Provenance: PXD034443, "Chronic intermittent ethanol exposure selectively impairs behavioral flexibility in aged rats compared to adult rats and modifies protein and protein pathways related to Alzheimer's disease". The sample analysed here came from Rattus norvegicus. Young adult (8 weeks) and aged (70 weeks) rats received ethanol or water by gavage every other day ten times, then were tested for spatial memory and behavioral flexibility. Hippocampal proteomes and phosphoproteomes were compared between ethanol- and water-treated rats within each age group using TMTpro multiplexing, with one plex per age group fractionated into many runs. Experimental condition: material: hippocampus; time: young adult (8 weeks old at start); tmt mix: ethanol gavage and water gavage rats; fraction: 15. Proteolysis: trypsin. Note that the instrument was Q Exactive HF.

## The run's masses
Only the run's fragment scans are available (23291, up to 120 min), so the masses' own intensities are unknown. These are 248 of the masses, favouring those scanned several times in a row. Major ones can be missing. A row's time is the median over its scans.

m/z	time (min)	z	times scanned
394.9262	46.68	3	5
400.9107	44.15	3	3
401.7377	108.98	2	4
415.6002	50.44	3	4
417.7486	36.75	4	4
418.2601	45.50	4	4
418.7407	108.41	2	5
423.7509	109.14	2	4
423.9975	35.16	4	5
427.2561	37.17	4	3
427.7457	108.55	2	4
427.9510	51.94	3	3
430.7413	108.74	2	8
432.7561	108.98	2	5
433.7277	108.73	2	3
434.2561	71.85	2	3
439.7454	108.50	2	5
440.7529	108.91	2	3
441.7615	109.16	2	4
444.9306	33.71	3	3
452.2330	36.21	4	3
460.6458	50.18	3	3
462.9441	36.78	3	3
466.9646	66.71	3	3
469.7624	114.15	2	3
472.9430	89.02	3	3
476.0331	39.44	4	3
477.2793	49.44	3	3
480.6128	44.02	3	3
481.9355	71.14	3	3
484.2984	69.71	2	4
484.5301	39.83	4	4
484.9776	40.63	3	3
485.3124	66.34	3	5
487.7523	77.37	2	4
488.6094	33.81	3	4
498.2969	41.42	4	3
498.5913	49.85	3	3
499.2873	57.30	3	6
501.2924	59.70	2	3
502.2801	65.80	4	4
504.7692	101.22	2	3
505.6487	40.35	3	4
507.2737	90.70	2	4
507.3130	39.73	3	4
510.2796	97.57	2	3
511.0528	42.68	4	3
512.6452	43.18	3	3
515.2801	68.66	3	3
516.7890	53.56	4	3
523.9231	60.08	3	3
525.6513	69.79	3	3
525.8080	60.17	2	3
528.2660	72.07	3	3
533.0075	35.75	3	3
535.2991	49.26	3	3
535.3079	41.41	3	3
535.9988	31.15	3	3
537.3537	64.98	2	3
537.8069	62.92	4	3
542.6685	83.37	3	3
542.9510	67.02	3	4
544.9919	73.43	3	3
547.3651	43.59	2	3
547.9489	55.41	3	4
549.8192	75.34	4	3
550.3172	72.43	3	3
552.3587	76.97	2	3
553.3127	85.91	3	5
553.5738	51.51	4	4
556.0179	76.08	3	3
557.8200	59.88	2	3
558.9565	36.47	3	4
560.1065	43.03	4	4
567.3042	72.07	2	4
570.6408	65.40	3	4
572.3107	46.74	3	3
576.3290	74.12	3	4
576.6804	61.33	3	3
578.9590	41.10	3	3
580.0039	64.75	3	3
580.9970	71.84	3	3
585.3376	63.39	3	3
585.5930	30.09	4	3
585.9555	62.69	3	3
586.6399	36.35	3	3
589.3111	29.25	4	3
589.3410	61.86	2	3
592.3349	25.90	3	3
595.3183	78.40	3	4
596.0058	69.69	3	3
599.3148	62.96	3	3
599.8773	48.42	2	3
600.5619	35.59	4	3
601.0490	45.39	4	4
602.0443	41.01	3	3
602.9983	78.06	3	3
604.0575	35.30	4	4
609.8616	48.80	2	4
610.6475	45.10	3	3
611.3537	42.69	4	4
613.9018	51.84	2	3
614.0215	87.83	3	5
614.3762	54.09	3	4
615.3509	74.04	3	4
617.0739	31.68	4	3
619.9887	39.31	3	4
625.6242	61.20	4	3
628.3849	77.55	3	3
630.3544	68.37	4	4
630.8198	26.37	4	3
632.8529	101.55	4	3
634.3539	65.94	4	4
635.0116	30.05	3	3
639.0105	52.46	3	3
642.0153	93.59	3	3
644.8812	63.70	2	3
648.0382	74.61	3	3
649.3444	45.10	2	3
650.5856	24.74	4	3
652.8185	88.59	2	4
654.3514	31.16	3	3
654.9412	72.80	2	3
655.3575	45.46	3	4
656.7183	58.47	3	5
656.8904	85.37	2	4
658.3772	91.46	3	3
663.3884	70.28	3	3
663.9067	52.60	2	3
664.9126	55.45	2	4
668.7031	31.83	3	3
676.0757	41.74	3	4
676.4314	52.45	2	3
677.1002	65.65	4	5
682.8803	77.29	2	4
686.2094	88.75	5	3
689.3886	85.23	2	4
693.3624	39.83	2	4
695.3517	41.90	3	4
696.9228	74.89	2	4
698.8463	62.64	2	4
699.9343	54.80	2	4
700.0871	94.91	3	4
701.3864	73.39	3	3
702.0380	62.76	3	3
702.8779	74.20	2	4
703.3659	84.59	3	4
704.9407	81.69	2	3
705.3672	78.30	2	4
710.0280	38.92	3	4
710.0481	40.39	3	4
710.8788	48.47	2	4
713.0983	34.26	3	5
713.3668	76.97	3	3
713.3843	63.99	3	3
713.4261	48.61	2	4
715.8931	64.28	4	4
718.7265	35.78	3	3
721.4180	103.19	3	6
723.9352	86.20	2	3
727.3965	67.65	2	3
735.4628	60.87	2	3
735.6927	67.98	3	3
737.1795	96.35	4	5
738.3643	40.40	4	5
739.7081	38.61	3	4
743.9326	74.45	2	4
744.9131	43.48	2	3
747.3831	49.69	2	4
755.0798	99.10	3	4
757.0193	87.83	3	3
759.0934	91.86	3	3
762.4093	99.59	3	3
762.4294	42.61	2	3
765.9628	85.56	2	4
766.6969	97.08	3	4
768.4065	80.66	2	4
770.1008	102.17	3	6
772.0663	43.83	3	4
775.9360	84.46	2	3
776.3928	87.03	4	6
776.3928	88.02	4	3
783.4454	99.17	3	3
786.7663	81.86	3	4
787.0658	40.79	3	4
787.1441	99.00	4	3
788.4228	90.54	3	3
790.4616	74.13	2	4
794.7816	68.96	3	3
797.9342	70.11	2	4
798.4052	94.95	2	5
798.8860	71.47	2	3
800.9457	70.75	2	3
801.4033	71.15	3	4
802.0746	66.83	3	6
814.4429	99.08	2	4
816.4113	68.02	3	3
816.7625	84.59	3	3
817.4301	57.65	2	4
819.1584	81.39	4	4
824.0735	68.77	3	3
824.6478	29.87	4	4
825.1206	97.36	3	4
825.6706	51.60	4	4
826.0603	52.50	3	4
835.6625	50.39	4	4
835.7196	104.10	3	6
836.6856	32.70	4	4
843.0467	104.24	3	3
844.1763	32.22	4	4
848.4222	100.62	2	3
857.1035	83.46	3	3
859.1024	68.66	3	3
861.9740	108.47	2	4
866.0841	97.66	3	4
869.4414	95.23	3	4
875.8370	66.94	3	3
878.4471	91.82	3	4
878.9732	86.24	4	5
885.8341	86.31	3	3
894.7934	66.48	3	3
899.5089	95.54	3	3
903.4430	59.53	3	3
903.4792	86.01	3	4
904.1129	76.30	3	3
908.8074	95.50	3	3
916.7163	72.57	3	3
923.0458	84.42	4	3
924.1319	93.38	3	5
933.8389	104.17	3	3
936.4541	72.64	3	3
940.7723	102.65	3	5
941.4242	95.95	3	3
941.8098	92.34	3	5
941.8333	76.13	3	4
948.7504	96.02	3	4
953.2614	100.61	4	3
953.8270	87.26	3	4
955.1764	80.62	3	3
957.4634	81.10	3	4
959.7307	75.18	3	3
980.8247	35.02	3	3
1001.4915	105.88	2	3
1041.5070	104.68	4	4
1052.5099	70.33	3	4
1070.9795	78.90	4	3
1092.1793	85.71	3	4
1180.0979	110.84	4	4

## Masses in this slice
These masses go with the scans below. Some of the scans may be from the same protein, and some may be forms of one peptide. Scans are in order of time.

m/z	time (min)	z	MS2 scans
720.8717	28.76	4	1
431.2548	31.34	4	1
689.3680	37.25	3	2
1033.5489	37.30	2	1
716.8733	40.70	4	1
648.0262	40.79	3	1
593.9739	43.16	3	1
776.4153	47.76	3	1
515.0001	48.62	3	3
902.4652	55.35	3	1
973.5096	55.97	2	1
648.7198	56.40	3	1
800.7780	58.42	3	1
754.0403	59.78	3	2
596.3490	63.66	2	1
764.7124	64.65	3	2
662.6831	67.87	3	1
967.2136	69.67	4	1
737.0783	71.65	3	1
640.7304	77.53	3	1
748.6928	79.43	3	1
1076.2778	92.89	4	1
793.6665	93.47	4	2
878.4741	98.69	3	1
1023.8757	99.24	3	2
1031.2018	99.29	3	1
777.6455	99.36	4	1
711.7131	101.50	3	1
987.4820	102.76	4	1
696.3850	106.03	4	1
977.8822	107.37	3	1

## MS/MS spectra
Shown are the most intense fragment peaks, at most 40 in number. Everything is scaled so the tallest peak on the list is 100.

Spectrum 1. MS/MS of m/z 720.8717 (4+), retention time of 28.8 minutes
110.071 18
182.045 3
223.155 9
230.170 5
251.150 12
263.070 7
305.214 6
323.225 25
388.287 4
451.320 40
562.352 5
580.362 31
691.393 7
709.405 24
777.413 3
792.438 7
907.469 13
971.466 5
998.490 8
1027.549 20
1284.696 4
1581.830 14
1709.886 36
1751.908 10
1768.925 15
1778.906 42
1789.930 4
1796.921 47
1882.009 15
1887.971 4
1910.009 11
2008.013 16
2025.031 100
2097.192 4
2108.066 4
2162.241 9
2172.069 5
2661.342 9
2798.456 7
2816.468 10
Assignments:
imm(H) 110.071
internal-DM[+15.9949] 263.070
intact tag 305.214
y1 451.320
y2-18 562.352
y2 580.362
y3-18 691.393
y3 709.405
y4-64 792.438
y5-64 907.469
y5 971.466
b6 1027.549
b8 1284.696
b11 1581.830
b12 1709.886
a13 1768.925
b13-18 1778.906
y13-64 1789.930
b13 1796.921
a14 1882.009
b14 1910.009
b15-17 2008.013
b15 2025.031
b16-64 2108.066
b16 2172.069
Candidates:
  [+304.2071]-HLTQQDTRPAEQSLDM[+15.9949]EEK[+304.2071]: 99%
Source protein: Band 4.1-like protein 1 (Epb41l1, Q9WTP0)

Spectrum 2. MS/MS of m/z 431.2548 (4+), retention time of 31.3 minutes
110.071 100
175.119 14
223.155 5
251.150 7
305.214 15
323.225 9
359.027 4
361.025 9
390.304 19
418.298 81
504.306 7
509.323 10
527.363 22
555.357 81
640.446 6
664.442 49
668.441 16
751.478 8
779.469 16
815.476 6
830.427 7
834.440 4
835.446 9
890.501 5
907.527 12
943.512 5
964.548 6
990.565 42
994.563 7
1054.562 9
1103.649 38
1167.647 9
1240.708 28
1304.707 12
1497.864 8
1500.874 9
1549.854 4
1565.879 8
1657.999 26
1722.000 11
Assignments:
imm(H) 110.071
y1 175.119
internal-HL-28 223.155
internal-HL 251.150
intact tag 305.214
a1 390.304
b1 418.298
a2 527.363
b2 555.357
a3 640.446
y3 664.442
b3 668.441
b4-64 751.478
y4 779.469
b4 815.476
y5-17 890.501
y5 907.527
y6-64 990.565
b6-64 994.563
y6 1054.562
y7-64 1103.649
y7 1167.647
y8-64 1240.708
y8 1304.707
p 1722.000
Candidates:
  [+304.2071]-IHLM[+15.9949]QN[+0.9840]GK[+304.2071]R: 99%
Source protein: Synaptotagmin-1 (Syt1, P21707) (or a close relative)

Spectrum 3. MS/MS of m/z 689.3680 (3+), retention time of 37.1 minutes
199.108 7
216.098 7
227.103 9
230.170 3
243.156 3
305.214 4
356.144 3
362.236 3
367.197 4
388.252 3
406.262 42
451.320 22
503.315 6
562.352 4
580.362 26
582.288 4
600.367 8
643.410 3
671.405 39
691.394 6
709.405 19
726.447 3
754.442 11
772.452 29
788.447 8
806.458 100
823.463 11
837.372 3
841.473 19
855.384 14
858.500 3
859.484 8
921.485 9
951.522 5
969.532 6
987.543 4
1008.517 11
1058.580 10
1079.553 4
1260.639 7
Assignments:
internal-PE-28 199.108
internal-SQ 216.098
internal-PE 227.103
intact tag 305.214
internal-PEE 356.144
internal-PPAT 367.197
b1 406.262
y1 451.320
b2 503.315
y2-18 562.352
y2 580.362
internal-PPATSQ 582.288
b3 600.367
a4 643.410
b4 671.405
y3-18 691.394
y3 709.405
b5-18 754.442
b5 772.452
y4-18 788.447
y4 806.458
b6-18 841.473
b6 859.484
y5 921.485
b7-18 969.532
b7 987.543
y6 1008.517
b8 1058.580
y7 1079.553
b10 1260.639
Candidates:
  [+304.2071]-TPPATSQASDPEEK[+304.2071]: 99%
Source protein: Purkinje cell protein 4-like 1 (Pcp4l1, A0A8I6AUS6)

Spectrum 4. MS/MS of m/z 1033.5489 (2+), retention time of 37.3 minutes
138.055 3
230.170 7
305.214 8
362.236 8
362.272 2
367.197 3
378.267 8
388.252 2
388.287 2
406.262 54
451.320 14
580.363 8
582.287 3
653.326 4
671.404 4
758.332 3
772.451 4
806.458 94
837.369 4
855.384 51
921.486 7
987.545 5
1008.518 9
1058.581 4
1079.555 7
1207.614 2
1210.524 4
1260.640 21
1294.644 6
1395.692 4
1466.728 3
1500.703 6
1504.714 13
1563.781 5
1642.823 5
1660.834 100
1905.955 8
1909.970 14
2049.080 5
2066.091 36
The same neutral mass as scan 3, at another charge and at about the same time. The peaks in common include scan 3's b8, b10, y1, y2, y4, y5, y6 and y7.
Assignments:
intact tag 305.214
internal-PPAT 367.197
a1 378.267
b1 406.262
y1 451.320
y2 580.363
internal-PPATSQ 582.287
b4 671.404
b5 772.451
y4 806.458
y5 921.486
b7 987.545
y6 1008.518
b8 1058.581
y7 1079.555
y8 1207.614
b10 1260.640
y9 1294.644
y10 1395.692
y11 1466.728
y12 1563.781
y13-18 1642.823
y13 1660.834
p 2066.091
Candidates:
  [+304.2071]-TPPATSQASDPEEK[+304.2071]: 99%
Source protein: Purkinje cell protein 4-like 1 (Pcp4l1, A0A8I6AUS6)

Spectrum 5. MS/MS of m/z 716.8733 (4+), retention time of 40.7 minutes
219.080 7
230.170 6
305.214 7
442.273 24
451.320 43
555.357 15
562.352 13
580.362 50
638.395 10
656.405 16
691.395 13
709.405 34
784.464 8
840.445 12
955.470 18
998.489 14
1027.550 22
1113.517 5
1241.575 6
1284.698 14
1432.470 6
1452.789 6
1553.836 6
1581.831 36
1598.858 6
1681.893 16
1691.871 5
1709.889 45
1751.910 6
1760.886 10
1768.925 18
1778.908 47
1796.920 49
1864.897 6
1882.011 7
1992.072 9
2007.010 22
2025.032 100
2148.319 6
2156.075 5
Compared with scan 1, this peptide measures about 15.99 Da lighter. The peaks in common include that scan's b8, b11, b12, b13, b15, y1, y2 and y3. Shifted by that mass: scan 1's b16 to 2156.075, y5 to 955.470.
Assignments:
intact tag 305.214
b1 442.273
y1 451.320
b2 555.357
y2-18 562.352
y2 580.362
b3-18 638.395
b3 656.405
y3-18 691.395
y3 709.405
b4 784.464
y4 840.445
y5 955.470
b6 1027.550
b8 1284.698
b10 1452.789
a11 1553.836
b11 1581.831
a12 1681.893
b12-18 1691.871
b12 1709.889
a13 1768.925
b13-18 1778.908
b13 1796.920
b15-18 2007.010
b15 2025.032
b16 2156.075
Candidates:
  [+304.2071]-HLTQQDTRPAEQSLDMEEK[+304.2071]: 99%
Source protein: Band 4.1-like protein 1 (Epb41l1, Q9WTP0)

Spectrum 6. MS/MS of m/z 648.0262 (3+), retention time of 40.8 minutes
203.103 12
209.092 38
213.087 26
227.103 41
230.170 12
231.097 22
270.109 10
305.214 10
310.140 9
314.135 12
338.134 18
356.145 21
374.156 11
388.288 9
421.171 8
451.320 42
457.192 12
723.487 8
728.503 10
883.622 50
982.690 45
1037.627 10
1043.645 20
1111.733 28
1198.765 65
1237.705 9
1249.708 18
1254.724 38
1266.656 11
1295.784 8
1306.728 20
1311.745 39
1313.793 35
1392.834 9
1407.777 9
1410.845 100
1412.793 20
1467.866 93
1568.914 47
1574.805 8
Assignments:
internal-TE-28 203.103
internal-PD 213.087
b2-18 227.103
internal-TE 231.097
internal-GPD 270.109
intact tag 305.214
b3-18 356.145
b3 374.156
y1 451.320
b4-18 457.192
y2 883.622
y3 982.690
y4 1111.733
y5 1198.765
y6-18 1295.784
y6 1313.793
y7-18 1392.834
y7 1410.845
y8 1467.866
y9 1568.914
Candidates:
  [+42.0106]-TTETGPDSEVK[+304.2071]K[+304.2071]: 99%
Source protein: Band 4.1-like protein 1 (Epb41l1, Q9WTP0)

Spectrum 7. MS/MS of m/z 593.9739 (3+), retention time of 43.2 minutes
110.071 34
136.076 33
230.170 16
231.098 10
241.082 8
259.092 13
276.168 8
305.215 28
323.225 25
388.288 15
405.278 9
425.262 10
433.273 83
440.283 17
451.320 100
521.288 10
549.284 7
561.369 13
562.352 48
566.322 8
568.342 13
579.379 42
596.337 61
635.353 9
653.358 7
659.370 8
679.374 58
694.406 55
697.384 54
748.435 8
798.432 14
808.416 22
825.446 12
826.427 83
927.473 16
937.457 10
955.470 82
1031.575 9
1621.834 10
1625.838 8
Assignments:
imm(Y) 136.076
internal-TE 231.098
internal-EE-18 241.082
internal-EE 259.092
intact tag 305.215
a1 405.278
b1 433.273
y1 451.320
y2-18 561.369
y2-17 562.352
a2 568.342
y2 579.379
b2 596.337
b3-18 679.374
y3 694.406
b3 697.384
a4 798.432
b4-18 808.416
y4 825.446
b4 826.427
a5 927.473
b5-18 937.457
b5 955.470
Candidates:
  [+304.2071]-QYTEEMDQK[+304.2071]: 99%
Source protein: Meiosis regulator for oocyte development (Mios, D3Z9C0)

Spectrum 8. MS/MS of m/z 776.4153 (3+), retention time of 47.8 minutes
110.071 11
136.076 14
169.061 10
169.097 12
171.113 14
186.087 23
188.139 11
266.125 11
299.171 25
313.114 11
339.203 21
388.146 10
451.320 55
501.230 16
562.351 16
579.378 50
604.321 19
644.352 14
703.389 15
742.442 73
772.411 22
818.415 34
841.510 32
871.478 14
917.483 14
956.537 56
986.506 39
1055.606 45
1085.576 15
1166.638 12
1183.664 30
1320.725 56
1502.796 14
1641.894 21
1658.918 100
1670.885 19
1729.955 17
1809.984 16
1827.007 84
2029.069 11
Assignments:
imm(H) 110.071
imm(Y) 136.076
internal-PA 169.097
b2 171.113
internal-GQ 186.087
internal-QH 266.125
b3 299.171
internal-PLQ 339.203
internal-GQSD 388.146
y1 451.320
b5 501.230
y2-17 562.351
y2 579.378
internal-PLQHQ 604.321
internal-PAPLQH 644.352
internal-PLQHQV 703.389
y3 742.442
y4 841.510
y5 956.537
y6 1055.606
y7-17 1166.638
y7 1183.664
y8 1320.725
y11-17 1641.894
y11 1658.918
y12 1729.955
y13-17 1809.984
y13 1827.007
y15 2029.069
Candidates:
  LGQSDPAPLQHQVDVYQK[+304.2071]: 99%
Source protein: Transketolase (Tkt, P50137)

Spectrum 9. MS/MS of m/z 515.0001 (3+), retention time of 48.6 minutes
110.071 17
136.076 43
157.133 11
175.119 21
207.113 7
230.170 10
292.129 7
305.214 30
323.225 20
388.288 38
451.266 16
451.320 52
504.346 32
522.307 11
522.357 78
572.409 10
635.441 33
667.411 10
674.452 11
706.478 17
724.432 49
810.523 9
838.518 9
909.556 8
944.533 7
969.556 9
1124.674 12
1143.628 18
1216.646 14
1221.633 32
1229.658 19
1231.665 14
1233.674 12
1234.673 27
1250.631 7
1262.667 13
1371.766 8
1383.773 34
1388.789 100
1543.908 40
Assignments:
imm(Y) 136.076
internal-AYG 292.129
intact tag 305.214
y1 451.320
b2 504.346
y2 522.357
y3 635.441
b3 667.411
y4 706.478
b4 724.432
Candidates:
  K[+304.2071]AYGLALAK[+304.2071]: 90%
  [+304.2071]-KAYGLALAK[+304.2071]: 5%
Same sequence; the site is what is uncertain.
Source protein: Transketolase (Tkt, P50137)

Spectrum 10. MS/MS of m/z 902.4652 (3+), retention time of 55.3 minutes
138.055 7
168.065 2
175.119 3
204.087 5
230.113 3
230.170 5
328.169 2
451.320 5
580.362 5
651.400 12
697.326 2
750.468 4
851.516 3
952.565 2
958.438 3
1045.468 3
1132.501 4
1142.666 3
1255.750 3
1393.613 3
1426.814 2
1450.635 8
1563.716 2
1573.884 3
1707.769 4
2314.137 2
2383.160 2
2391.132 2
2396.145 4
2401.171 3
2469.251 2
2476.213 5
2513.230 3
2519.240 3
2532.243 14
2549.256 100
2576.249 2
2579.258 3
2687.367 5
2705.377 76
Assignments:
y1 175.119
y7 697.326
y10 958.438
y11 1045.468
y12 1132.501
b6 1142.666
b7 1255.750
y15 1393.613
b10 1426.814
y16 1450.635
y17 1563.716
b11 1573.884
y19 1707.769
y22 2314.137
p 2705.377
Candidates:
  [+304.2071]-SSSK[+304.2071]GSLGGGFSSGGFSGGSFSR: 90%
Source protein: Keratin, type I cytoskeletal 10 (KRT10, P13645, Homo sapiens) (or a close relative), a common contaminant

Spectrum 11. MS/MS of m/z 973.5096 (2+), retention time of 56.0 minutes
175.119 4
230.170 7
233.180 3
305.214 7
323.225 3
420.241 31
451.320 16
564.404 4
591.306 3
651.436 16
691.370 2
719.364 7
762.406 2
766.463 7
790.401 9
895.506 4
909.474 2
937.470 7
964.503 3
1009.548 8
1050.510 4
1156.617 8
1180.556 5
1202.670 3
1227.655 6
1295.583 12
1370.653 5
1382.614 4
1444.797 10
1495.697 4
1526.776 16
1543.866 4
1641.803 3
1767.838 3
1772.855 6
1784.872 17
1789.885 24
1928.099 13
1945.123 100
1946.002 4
Assignments:
intact tag 305.214
b1 420.241
y1 451.320
y2 564.404
b3 591.306
y3 651.436
a4 691.370
b4 719.364
a5 762.406
y4 766.463
b5 790.401
y5 895.506
a6 909.474
b6 937.470
p-18^2 964.503
y6 1009.548
y7 1156.617
b8 1180.556
y8 1227.655
b9 1295.583
b10 1382.614
b11 1495.697
y11 1526.776
p 1946.002
Candidates:
  [+304.2071]-N[+0.9840]GNQAFNEDSLK[+304.2071]: 99%
Source protein: Late endosomal/lysosomal adaptor, MAPK and MTOR activator 2 (Lamtor2, A0A1B0GWT7)

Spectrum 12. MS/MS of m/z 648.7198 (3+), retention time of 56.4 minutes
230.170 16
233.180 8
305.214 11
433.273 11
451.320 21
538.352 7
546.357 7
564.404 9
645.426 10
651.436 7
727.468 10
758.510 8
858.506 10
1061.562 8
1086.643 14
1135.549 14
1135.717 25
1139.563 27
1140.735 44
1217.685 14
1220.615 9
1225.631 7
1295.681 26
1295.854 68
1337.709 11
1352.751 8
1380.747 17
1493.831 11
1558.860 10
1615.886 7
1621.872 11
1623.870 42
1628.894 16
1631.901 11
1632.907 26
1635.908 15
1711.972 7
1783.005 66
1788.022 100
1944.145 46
Assignments:
intact tag 305.214
y1 451.320
y2 564.404
y3 727.468
y4 858.506
b4 1086.643
b5 1217.685
a6 1352.751
b6 1380.747
b7 1493.831
p 1944.145
Candidates:
  [+304.2071]-GK[+304.2071]YEMYLK[+304.2071]: 90%
Source protein: Inter-alpha-trypsin inhibitor heavy chain H3 (Itih3, Q63416)

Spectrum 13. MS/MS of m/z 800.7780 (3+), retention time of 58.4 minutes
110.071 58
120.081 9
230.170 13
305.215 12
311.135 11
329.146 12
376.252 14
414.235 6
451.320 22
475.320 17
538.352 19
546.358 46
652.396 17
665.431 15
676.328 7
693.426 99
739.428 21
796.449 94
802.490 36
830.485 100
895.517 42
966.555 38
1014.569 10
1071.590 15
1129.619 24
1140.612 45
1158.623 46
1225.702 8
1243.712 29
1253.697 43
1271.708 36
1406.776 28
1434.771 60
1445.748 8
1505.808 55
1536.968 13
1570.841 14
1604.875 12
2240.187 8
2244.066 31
Assignments:
imm(H) 110.071
imm(F) 120.081
intact tag 305.215
internal-PSGS 329.146
b1 376.252
y1 451.320
b2 475.320
y2 538.352
b3 546.358
y3 652.396
a4 665.431
b4 693.426
y4 739.428
y5 796.449
a5 802.490
b5 830.485
y6 895.517
y7 966.555
b7 1014.569
b8 1071.590
y8 1129.619
b9-18 1140.612
b9 1158.623
a10 1243.712
b10-18 1253.697
b10 1271.708
a11 1406.776
b11 1434.771
b12 1505.808
y13 1570.841
b13 1604.875
Candidates:
  [+304.2071]-AVAFHPSGSLYAVGSNSK[+304.2071]: 99%
Source protein: WD repeat domain 47 (Wdr47, G3V9M3)

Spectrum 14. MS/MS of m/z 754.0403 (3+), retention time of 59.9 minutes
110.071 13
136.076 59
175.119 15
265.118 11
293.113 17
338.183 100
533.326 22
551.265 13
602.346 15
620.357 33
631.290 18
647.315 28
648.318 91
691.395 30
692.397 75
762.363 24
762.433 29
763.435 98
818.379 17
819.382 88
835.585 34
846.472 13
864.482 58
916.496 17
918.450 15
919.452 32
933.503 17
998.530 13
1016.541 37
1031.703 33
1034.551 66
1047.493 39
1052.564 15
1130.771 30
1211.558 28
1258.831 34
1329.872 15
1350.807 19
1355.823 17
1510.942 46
Assignments:
imm(Y) 136.076
y1 175.119
y2 338.183
b2 533.326
b3-18 602.346
b3 620.357
y5 647.315
b4 691.395
b5 762.433
y7 818.379
Candidates:
  [+304.2071]-IDSAATSTYEVGNPPDYR: 90%
Source protein: Low molecular weight phosphotyrosine protein phosphatase (Acp1, P41498)

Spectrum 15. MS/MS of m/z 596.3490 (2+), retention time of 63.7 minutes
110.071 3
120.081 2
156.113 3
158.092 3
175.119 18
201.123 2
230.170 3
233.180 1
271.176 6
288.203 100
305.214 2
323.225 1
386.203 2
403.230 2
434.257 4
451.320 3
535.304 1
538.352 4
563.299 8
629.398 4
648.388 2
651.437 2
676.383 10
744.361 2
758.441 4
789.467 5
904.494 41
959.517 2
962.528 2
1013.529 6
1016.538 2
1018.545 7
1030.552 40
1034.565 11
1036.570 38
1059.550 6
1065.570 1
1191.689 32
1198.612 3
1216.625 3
Assignments:
y1-17 158.092
y1 175.119
y2-17 271.176
y2 288.203
intact tag 305.214
y3-17 386.203
y3 403.230
b1 434.257
a2 535.304
b2 563.299
y5 629.398
a3 648.388
b3 676.383
y6 758.441
b4 789.467
b5 904.494
p 1191.689
Candidates:
  [+304.2071]-EELLDIR: 99%
Source protein: Cytohesin-3 (Cyth3, P97696)

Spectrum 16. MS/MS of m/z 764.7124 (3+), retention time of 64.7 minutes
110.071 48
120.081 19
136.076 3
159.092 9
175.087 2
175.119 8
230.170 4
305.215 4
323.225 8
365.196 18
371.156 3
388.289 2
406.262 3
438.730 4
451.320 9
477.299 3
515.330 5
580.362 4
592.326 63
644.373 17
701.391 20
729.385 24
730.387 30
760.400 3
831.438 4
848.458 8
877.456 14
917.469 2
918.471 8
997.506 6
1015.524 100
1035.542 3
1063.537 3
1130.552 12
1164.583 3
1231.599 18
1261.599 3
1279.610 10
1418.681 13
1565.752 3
Assignments:
imm(H) 110.071
imm(F) 120.081
imm(W) 159.092
y1 175.119
intact tag 305.215
b4^2 365.196
internal-DPSA 371.156
b1 406.262
b5^2 438.730
b2 477.299
y4 515.330
b3 592.326
y5 644.373
a4 701.391
b4 729.385
y8 917.469
Candidates:
  [+304.2071]-TADHFWTDPSADELVQR: 99%
Source protein: Small G protein signaling modulator 1 (Sgsm1, A0A8I6A6E1)

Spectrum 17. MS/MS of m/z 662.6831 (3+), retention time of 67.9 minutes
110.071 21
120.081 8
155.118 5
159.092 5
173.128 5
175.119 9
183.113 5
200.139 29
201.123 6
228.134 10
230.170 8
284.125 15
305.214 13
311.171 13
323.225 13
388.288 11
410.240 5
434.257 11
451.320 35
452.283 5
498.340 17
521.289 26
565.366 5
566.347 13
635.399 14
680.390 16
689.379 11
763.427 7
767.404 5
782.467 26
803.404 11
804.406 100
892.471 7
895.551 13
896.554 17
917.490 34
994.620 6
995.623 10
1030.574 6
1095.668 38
Assignments:
internal-PAD 284.125
intact tag 305.214
b1 434.257
y1 451.320
b2 521.289
y2 566.347
y3 680.390
b4 689.379
y4-64 763.427
b5 804.406
y5-64 892.471
b6 917.490
b7 1030.574
Candidates:
  [+304.2071]-ESPADLLEM[+15.9949]NDK[+304.2071]: 99%
Source protein: Reticulon-3 (Rtn3, Q6RJR6)

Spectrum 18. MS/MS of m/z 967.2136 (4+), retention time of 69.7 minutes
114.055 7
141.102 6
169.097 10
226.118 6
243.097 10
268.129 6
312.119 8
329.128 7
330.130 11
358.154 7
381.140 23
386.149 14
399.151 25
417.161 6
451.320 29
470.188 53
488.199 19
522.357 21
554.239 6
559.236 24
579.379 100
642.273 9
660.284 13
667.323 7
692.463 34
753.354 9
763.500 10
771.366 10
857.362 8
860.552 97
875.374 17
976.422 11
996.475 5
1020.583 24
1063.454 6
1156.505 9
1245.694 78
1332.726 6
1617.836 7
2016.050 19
Assignments:
b1 114.055
internal-PA-28 141.102
internal-PA 169.097
internal-PGA 226.118
b2 243.097
b3-18 312.119
internal-AC[+57.0215]P 329.128
b3 330.130
internal-PGAC[+57.0215] 386.149
b4-18 399.151
b4 417.161
y1 451.320
b5-18 470.188
b5 488.199
y2 522.357
internal-PGAC[+57.0215]PA 554.239
b6 559.236
y3 579.379
b7-18 642.273
b7 660.284
y4 692.463
y5 763.500
b9-18 857.362
y6 860.552
b9 875.374
y7 1020.583
y10 1245.694
y11 1332.726
y16 1617.836
y20 2016.050
Candidates:
  [+42.0106]-AESSAATQSPSVSSSSSGAEPSTLGGGGGSPGAC[+57.0215]PALGAK[+304.2071]: 90%
Source protein: Reticulon-3 (Rtn3, Q6RJR6)

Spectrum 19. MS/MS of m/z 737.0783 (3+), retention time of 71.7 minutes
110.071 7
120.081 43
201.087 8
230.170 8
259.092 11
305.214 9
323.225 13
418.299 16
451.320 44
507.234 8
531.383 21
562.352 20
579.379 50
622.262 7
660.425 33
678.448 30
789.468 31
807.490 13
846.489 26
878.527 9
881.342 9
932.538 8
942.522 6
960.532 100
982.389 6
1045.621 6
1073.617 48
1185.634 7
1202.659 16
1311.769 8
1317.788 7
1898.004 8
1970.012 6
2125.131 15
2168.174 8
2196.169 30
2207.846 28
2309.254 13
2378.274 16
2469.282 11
Assignments:
internal-EA 201.087
internal-EE 259.092
intact tag 305.214
b1 418.299
y1 451.320
b2 531.383
y2-17 562.352
y2 579.379
b3 660.425
y3 678.448
b4 789.468
y4 807.490
b5 846.489
y5 878.527
a6 932.538
b6-18 942.522
b6 960.532
a7 1045.621
b7 1073.617
b8-17 1185.634
b8 1202.659
Candidates:
  [+304.2071]-LLEEGNIEEAEVQK[+304.2071]: 99%
Source protein: Oxysterol-binding protein (Osbpl3, D3ZHZ3)

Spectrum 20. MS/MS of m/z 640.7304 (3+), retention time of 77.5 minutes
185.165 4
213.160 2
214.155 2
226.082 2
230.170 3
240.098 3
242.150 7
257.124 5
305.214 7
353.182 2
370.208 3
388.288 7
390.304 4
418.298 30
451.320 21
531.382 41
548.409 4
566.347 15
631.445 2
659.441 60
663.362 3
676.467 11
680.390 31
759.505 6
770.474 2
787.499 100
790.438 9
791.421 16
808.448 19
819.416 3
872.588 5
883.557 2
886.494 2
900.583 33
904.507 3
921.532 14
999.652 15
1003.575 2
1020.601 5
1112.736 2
Assignments:
internal-IV-28 185.165
internal-IV 213.160
internal-IQ-28 214.155
internal-IQ 242.150
internal-QQ 257.124
intact tag 305.214
internal-IQQ 370.208
a1 390.304
b1 418.298
y1 451.320
b2 531.382
y2 566.347
a3 631.445
b3 659.441
y3-17 663.362
y3 680.390
a4 759.505
b4-17 770.474
b4 787.499
y4-18 790.438
y4-17 791.421
y4 808.448
a5 872.588
b5-17 883.557
b5 900.583
y5-17 904.507
y5 921.532
b6 999.652
y6-17 1003.575
y6 1020.601
b7 1112.736
Candidates:
  [+304.2071]-IIQQIVIQNDK[+304.2071]: 99%
Source protein: Disheveled-associated activator of morphogenesis 1 (Daam1, A0A8I6GM04)

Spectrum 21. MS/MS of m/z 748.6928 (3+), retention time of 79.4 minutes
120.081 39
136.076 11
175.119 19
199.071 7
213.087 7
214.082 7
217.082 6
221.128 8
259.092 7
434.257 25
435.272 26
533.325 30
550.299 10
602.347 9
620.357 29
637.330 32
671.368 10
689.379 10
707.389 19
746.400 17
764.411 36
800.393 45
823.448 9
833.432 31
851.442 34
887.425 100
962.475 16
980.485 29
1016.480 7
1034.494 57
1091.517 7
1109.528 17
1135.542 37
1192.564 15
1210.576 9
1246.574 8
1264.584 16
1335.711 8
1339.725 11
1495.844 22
Assignments:
imm(F) 120.081
imm(Y) 136.076
y1 175.119
internal-SE-18 199.071
internal-SE 217.082
internal-EE 259.092
b1 434.257
y3 435.272
b2 533.325
y4 550.299
b3-18 602.347
b3 620.357
y5 637.330
b4-18 689.379
b4 707.389
b5-18 746.400
b5 764.411
y6 800.393
a6 823.448
b6-18 833.432
b6 851.442
y7 887.425
b7-18 962.475
b7 980.485
y8-18 1016.480
y8 1034.494
b8-18 1091.517
b8 1109.528
y9 1135.542
b9-18 1192.564
b9 1210.576
y10-18 1246.574
y10 1264.584
Candidates:
  [+304.2071]-EVSSGSEETFSYSDFLR: 99%
Source protein: Allograft inflammatory factor 1 (Aif1, P55009)

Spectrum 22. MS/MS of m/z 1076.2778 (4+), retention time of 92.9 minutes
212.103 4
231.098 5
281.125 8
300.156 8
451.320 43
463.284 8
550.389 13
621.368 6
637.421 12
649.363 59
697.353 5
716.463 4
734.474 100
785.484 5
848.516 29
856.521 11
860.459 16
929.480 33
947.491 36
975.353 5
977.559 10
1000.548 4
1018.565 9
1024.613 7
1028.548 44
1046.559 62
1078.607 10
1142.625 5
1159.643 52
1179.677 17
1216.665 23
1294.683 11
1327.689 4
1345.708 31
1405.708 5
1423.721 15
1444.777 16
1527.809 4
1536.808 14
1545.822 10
Assignments:
internal-PN 212.103
internal-TE 231.098
internal-LGE 300.156
y1 451.320
b2 463.284
y2 550.389
a3 621.368
y3 637.421
b3 649.363
y4-18 716.463
y4 734.474
y5 848.516
b5 860.459
b6-18 929.480
b6 947.491
y6 977.559
a7 1018.565
b7-18 1028.548
b7 1046.559
y7 1078.607
b8-17 1142.625
b8 1159.643
b9 1216.665
y9 1294.683
b10-18 1327.689
b10 1345.708
y10-18 1405.708
y10 1423.721
b11 1444.777
b12-18 1527.809
y11 1536.808
b12 1545.822
Candidates:
  [+304.2071]-GTWPNSVLGEVTEVDSSGESDDTVIEDTTENPSVK[+304.2071]: 99%
Source protein: Reticulon-3 (Rtn3, Q6RJR6)

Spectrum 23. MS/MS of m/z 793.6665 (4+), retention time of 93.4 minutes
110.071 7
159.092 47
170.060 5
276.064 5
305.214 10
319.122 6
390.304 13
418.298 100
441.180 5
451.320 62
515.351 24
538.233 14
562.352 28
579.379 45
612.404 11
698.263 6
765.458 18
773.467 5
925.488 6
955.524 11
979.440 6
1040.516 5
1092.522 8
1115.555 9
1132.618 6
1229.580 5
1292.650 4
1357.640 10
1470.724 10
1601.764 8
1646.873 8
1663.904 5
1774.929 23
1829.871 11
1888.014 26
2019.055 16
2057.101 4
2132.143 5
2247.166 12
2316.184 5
Assignments:
imm(H) 110.071
imm(W) 159.092
internal-DC[+57.0215] 276.064
intact tag 305.214
a1 390.304
b1 418.298
internal-PPMD 441.180
y1 451.320
b2 515.351
internal-PPPMD 538.233
y2-17 562.352
y2 579.379
b3 612.404
internal-PPPMDC[+57.0215] 698.263
y3 765.458
y4 925.488
b6 955.524
y5 1040.516
b7 1115.555
b12 1646.873
b13 1774.929
b14 1888.014
b15 2019.055
y14 2057.101
b16 2132.143
b17 2247.166
Candidates:
  [+304.2071]-LPPPMDC[+57.0215]PIALHQLMLDC[+57.0215]WQK[+304.2071]: 99%
Source protein: receptor protein-tyrosine kinase (Epha4, D3ZZK3)

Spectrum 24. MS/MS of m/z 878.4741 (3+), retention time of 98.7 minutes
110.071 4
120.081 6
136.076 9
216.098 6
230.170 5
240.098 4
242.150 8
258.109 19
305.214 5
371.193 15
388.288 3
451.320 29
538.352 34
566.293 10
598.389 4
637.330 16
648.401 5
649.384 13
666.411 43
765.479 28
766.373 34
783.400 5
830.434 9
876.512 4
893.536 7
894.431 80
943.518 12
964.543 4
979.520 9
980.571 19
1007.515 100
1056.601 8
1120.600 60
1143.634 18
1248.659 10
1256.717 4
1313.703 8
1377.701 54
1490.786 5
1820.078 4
Assignments:
imm(Y) 136.076
internal-SQ 216.098
internal-EQ-18 240.098
internal-QI 242.150
internal-EQ 258.109
intact tag 305.214
internal-EQI 371.193
y1 451.320
y2 538.352
b2 566.293
b3 637.330
y3-18 648.401
y3-17 649.384
y3 666.411
y4 765.479
b4 766.373
b5-64 830.434
y5-17 876.512
y5 893.536
b5 894.431
b6-64 943.518
a6 979.520
y6 980.571
b6 1007.515
b7-64 1056.601
b7 1120.600
y7 1143.634
b8 1248.659
y8 1256.717
b9-64 1313.703
b9 1377.701
b10 1490.786
Candidates:
  [+304.2071]-NM[+15.9949]AEQIIQEIYSQVQSK[+304.2071]: 99%
Source protein: Transketolase (Tkt, P50137)

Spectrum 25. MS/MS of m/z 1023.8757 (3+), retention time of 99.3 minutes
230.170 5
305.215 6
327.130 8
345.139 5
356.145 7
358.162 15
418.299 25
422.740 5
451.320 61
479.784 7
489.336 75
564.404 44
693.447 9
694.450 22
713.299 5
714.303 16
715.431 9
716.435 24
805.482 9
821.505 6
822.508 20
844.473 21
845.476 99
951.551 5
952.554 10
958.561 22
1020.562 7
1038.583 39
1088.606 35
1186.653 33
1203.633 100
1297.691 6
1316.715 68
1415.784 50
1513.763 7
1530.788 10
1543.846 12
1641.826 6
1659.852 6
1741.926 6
Assignments:
intact tag 305.215
internal-NTE-18 327.130
internal-NTE 345.139
internal-PEE 356.145
internal-LED 358.162
b1 418.299
y1 451.320
b2 489.336
y2 564.404
y3 693.447
internal-PEELED 713.299
b4 715.431
y4 821.505
b5 844.473
y6-17 1020.562
Candidates:
  [+304.2071]-LAPEELEDLVQNTEFSEQELK[+304.2071]: 90%
Source protein: Hippocalcin-like protein 4 (Hpcal4, P35332)

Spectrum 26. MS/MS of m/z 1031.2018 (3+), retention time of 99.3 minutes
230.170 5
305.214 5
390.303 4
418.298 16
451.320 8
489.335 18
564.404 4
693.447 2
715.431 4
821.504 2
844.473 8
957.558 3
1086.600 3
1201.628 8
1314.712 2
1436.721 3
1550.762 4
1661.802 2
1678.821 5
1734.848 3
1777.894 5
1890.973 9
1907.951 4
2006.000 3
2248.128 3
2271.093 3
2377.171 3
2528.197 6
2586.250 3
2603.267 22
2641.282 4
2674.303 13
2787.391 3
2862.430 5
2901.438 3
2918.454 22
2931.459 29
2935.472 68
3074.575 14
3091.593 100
Against scan 25, the neutral mass is about 21.98 Da heavier. Shared peaks include scan 25's b1, b2, b4, b5, y1, y2, y3 and y4.
Assignments:
intact tag 305.214
a1 390.303
b1 418.298
y1 451.320
b2 489.335
y2 564.404
y3 693.447
b4 715.431
y4 821.504
b5 844.473
b6 957.558
b7 1086.600
b8 1201.628
b9 1314.712
y9 1436.721
y10 1550.762
y11-17 1661.802
y11 1678.821
y12 1777.894
y13 1890.973
b14 1907.951
y14 2006.000
y16 2248.128
b17 2271.093
y17 2377.171
b19 2528.197
y19-17 2586.250
y19 2603.267
b20 2641.282
y20 2674.303
p 3091.593
Candidates:
  [+304.2071]-LAPEELEDLVQNTEFSEQELK[+304.2071] plus a sodium ion in place of a proton (+21.982 Da), site not determined: 90%
Source protein: Hippocalcin-like protein 4 (Hpcal4, P35332)

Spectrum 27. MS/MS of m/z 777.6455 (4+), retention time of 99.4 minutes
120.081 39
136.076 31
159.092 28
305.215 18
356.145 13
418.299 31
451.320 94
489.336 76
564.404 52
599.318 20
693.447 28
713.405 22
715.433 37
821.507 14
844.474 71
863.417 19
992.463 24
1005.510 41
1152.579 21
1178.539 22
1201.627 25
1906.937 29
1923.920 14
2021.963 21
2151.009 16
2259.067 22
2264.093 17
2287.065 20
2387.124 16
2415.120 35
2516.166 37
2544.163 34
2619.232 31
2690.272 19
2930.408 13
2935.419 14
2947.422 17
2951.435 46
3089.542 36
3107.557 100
Compared with scan 25, the neutral mass is about 37.95 Da heavier. Recurring here: that scan's b1, b2, b4, b5, y1, y2, y3 and y4.
Assignments:
imm(F) 120.081
intact tag 305.215
internal-PEE 356.145
b1 418.299
y1 451.320
b2 489.336
y2 564.404
y3 693.447
b4 715.433
y4 821.507
b5 844.474
b8 1201.627
y13 1906.937
b14 1923.920
y14 2021.963
y15 2151.009
a17 2259.067
y16 2264.093
b17 2287.065
a18 2387.124
b18 2415.120
a19 2516.166
b19 2544.163
y19 2619.232
y20 2690.272
p 3107.557
Candidates:
  [+304.2071]-LAPEELEDLVQNTEFSEQELK[+304.2071], carrying a calcium ion in place of two protons (+37.947 Da) at an undetermined site: 90%
Source protein: Hippocalcin-like protein 4 (Hpcal4, P35332)

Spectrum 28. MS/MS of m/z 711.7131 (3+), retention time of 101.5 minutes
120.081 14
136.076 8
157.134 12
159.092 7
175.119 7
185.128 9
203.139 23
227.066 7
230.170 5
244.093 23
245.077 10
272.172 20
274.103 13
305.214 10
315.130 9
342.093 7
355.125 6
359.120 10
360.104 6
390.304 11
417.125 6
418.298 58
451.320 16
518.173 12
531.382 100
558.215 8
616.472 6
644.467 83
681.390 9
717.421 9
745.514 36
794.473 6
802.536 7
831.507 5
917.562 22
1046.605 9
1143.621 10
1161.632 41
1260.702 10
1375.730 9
Assignments:
y2-18 185.128
y2 203.139
internal-DE-18 227.066
internal-DQ 244.093
internal-DE 245.077
internal-TGD 274.103
intact tag 305.214
internal-DQA 315.130
internal-DED-18 342.093
internal-DQD 359.120
internal-DED 360.104
a1 390.304
internal-GDED 417.125
b1 418.298
b2 531.382
a3 616.472
b3 644.467
b4 745.514
b5 802.536
b6 917.562
b7 1046.605
b8-18 1143.621
b8 1161.632
b9 1260.702
b10 1375.730
Candidates:
  [+304.2071]-IIITGDEDVDQDQALAL: 99%
Source protein: Band 4.1-like protein 1 (Epb41l1, Q9WTP0)

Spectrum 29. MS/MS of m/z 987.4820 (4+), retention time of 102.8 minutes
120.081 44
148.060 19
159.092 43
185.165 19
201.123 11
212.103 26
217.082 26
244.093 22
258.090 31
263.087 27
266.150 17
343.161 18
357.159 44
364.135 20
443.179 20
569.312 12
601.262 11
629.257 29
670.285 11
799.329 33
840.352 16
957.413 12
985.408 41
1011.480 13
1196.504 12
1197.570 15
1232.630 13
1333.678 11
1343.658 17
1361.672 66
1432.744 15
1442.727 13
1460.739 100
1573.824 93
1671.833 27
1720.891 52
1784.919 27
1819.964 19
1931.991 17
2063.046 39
Assignments:
imm(F) 120.081
y1 148.060
imm(W) 159.092
a2 185.165
y2 263.087
y3 364.135
b5 569.312
b9 1011.480
b10 1197.570
Candidates:
  VLPC[+57.0215]VPSEEWPNPPTLQEAGLSHTEVLFVQDLTDE: 60%
Source protein: FAS-associated factor 2 (Faf2, Q5BK32), if the peptide is right

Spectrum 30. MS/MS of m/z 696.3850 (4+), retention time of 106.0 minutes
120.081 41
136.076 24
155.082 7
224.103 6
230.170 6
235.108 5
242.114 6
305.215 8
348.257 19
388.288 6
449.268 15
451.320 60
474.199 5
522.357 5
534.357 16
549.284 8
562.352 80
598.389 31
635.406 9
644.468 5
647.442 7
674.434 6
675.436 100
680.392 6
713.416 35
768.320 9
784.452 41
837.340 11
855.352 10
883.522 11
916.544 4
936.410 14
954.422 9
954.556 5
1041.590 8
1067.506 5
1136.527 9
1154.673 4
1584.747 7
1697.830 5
Assignments:
imm(F) 120.081
imm(Y) 136.076
internal-PG 155.082
internal-PGS-18 224.103
internal-SF 235.108
internal-PGS 242.114
intact tag 305.215
b2 449.268
y1 451.320
a3 534.357
b3 562.352
y2 598.389
a4 647.442
b4 675.436
y3 713.416
y4 784.452
y5 883.522
b7 916.544
y6 954.556
y7 1041.590
y8 1154.673
Candidates:
  [+304.2071]-SGIIPGSYSFESVLSAVADFK[+304.2071]: 99%
Source protein: E3 ubiquitin-protein ligase (Ubr3, D4A7F0)

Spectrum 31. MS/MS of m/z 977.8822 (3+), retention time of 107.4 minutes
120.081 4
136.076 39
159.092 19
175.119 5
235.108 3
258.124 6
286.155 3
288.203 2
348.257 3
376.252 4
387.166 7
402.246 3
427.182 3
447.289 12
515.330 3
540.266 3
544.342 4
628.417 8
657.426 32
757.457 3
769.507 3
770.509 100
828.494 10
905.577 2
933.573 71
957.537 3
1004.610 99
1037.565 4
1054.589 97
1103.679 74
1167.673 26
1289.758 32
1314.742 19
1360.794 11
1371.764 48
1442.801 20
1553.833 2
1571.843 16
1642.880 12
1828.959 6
Assignments:
imm(F) 120.081
imm(Y) 136.076
imm(W) 159.092
y1 175.119
internal-YA 235.108
internal-WA 258.124
internal-VW 286.155
y2 288.203
a1 348.257
b1 376.252
internal-WAE 387.166
y3 402.246
internal-PEAE 427.182
b2 447.289
y4 515.330
internal-PEAEL 540.266
b3 544.342
y5 628.417
b4 657.426
y6 757.457
b5 770.509
y7 828.494
a6 905.577
b6 933.573
y8 957.537
b7 1004.610
y9-17 1037.565
y9 1054.589
b8 1103.679
y10 1167.673
b9 1289.758
y11 1314.742
b10 1360.794
y12 1371.764
y13 1442.801
y14-18 1553.833
y14 1571.843
y15 1642.880
y16 1828.959
Candidates:
  [+304.2071]-AAPILYAVWAEAGFLPEAELLNLR: 99%
Source protein: Transketolase (Tkt, P50137)

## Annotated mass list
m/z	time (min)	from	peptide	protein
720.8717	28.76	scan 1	[+304.2071]-HLTQQDTRPAEQSLDM[+15.9949]EEK[+304.2071]	Epb41l1
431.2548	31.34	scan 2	[+304.2071]-IHLM[+15.9949]QN[+0.9840]GK[+304.2071]R	Syt1 (or a close relative)
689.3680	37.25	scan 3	[+304.2071]-TPPATSQASDPEEK[+304.2071]	Pcp4l1
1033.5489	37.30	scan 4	[+304.2071]-TPPATSQASDPEEK[+304.2071]	Pcp4l1
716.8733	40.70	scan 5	[+304.2071]-HLTQQDTRPAEQSLDMEEK[+304.2071]	Epb41l1
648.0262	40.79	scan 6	[+42.0106]-TTETGPDSEVK[+304.2071]K[+304.2071]	Epb41l1
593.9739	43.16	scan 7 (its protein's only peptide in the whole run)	[+304.2071]-QYTEEMDQK[+304.2071]	Mios (rests on one peptide)
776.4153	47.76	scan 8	LGQSDPAPLQHQVDVYQK[+304.2071]	Tkt
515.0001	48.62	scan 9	K[+304.2071]AYGLALAK[+304.2071] (site uncertain)	Tkt
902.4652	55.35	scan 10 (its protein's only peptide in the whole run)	[+304.2071]-SSSK[+304.2071]GSLGGGFSSGGFSGGSFSR	KRT10 of Homo sapiens (or a close relative), a contaminant (rests on one peptide)
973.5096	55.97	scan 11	[+304.2071]-N[+0.9840]GNQAFNEDSLK[+304.2071]	Lamtor2
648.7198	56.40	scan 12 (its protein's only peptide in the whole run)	[+304.2071]-GK[+304.2071]YEMYLK[+304.2071]	Itih3 (rests on one peptide)
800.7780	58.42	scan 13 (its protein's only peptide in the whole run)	[+304.2071]-AVAFHPSGSLYAVGSNSK[+304.2071]	Wdr47 (rests on one peptide)
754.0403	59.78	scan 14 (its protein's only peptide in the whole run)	[+304.2071]-IDSAATSTYEVGNPPDYR	Acp1 (rests on one peptide)
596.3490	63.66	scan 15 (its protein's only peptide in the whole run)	[+304.2071]-EELLDIR	Cyth3 (rests on one peptide)
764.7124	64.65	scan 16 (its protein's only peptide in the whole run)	[+304.2071]-TADHFWTDPSADELVQR	Sgsm1 (rests on one peptide)
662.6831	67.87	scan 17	[+304.2071]-ESPADLLEM[+15.9949]NDK[+304.2071]	Rtn3
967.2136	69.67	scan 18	[+42.0106]-AESSAATQSPSVSSSSSGAEPSTLGGGGGSPGAC[+57.0215]PALGAK[+304.2071]	Rtn3
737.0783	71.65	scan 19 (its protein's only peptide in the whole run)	[+304.2071]-LLEEGNIEEAEVQK[+304.2071]	Osbpl3 (rests on one peptide)
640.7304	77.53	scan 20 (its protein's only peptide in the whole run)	[+304.2071]-IIQQIVIQNDK[+304.2071]	Daam1 (rests on one peptide)
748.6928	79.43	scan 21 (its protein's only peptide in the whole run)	[+304.2071]-EVSSGSEETFSYSDFLR	Aif1 (rests on one peptide)
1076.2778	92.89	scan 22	[+304.2071]-GTWPNSVLGEVTEVDSSGESDDTVIEDTTENPSVK[+304.2071]	Rtn3
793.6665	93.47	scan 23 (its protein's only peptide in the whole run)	[+304.2071]-LPPPMDC[+57.0215]PIALHQLMLDC[+57.0215]WQK[+304.2071]	Epha4 (rests on one peptide)
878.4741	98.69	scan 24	[+304.2071]-NM[+15.9949]AEQIIQEIYSQVQSK[+304.2071]	Tkt
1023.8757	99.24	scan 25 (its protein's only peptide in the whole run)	[+304.2071]-LAPEELEDLVQNTEFSEQELK[+304.2071]	Hpcal4 (rests on one peptide)
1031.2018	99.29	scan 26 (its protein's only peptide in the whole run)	[+304.2071]-LAPEELEDLVQNTEFSEQELK[+304.2071] with a sodium ion in place of a proton (+21.982 Da) (unlocalised)	Hpcal4 (rests on one peptide)
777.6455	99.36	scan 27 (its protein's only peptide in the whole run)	[+304.2071]-LAPEELEDLVQNTEFSEQELK[+304.2071] and a calcium ion in place of two protons (+37.947 Da), position not fixed by the fragments	Hpcal4 (rests on one peptide)
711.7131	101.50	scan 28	[+304.2071]-IIITGDEDVDQDQALAL	Epb41l1
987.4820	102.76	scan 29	VLPC[+57.0215]VPSEEWPNPPTLQEAGLSHTEVLFVQDLTDE (uncertain)	Faf2, if the peptide is right
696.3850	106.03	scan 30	[+304.2071]-SGIIPGSYSFESVLSAVADFK[+304.2071]	Ubr3
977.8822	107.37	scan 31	[+304.2071]-AAPILYAVWAEAGFLPEAELLNLR	Tkt

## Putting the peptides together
- Scans 1, 5, 6 and 28: 3 peptides of Band 4.1-like protein 1 (Epb41l1, Q9WTP0). These scans cover residues 2-13, 48-66 and 826-842 of its 879 residues.
- Scans 8, 9, 24 and 31: 4 peptides of Transketolase (Tkt, P50137). These scans cover residues 78-101, 187-204, 265-281 and 319-327 of its 623 residues.
- Scans 17, 18 and 22: 3 peptides of Reticulon-3 (Rtn3, Q6RJR6). These scans cover residues 2-41, 248-259 and 419-453 of its 940 residues.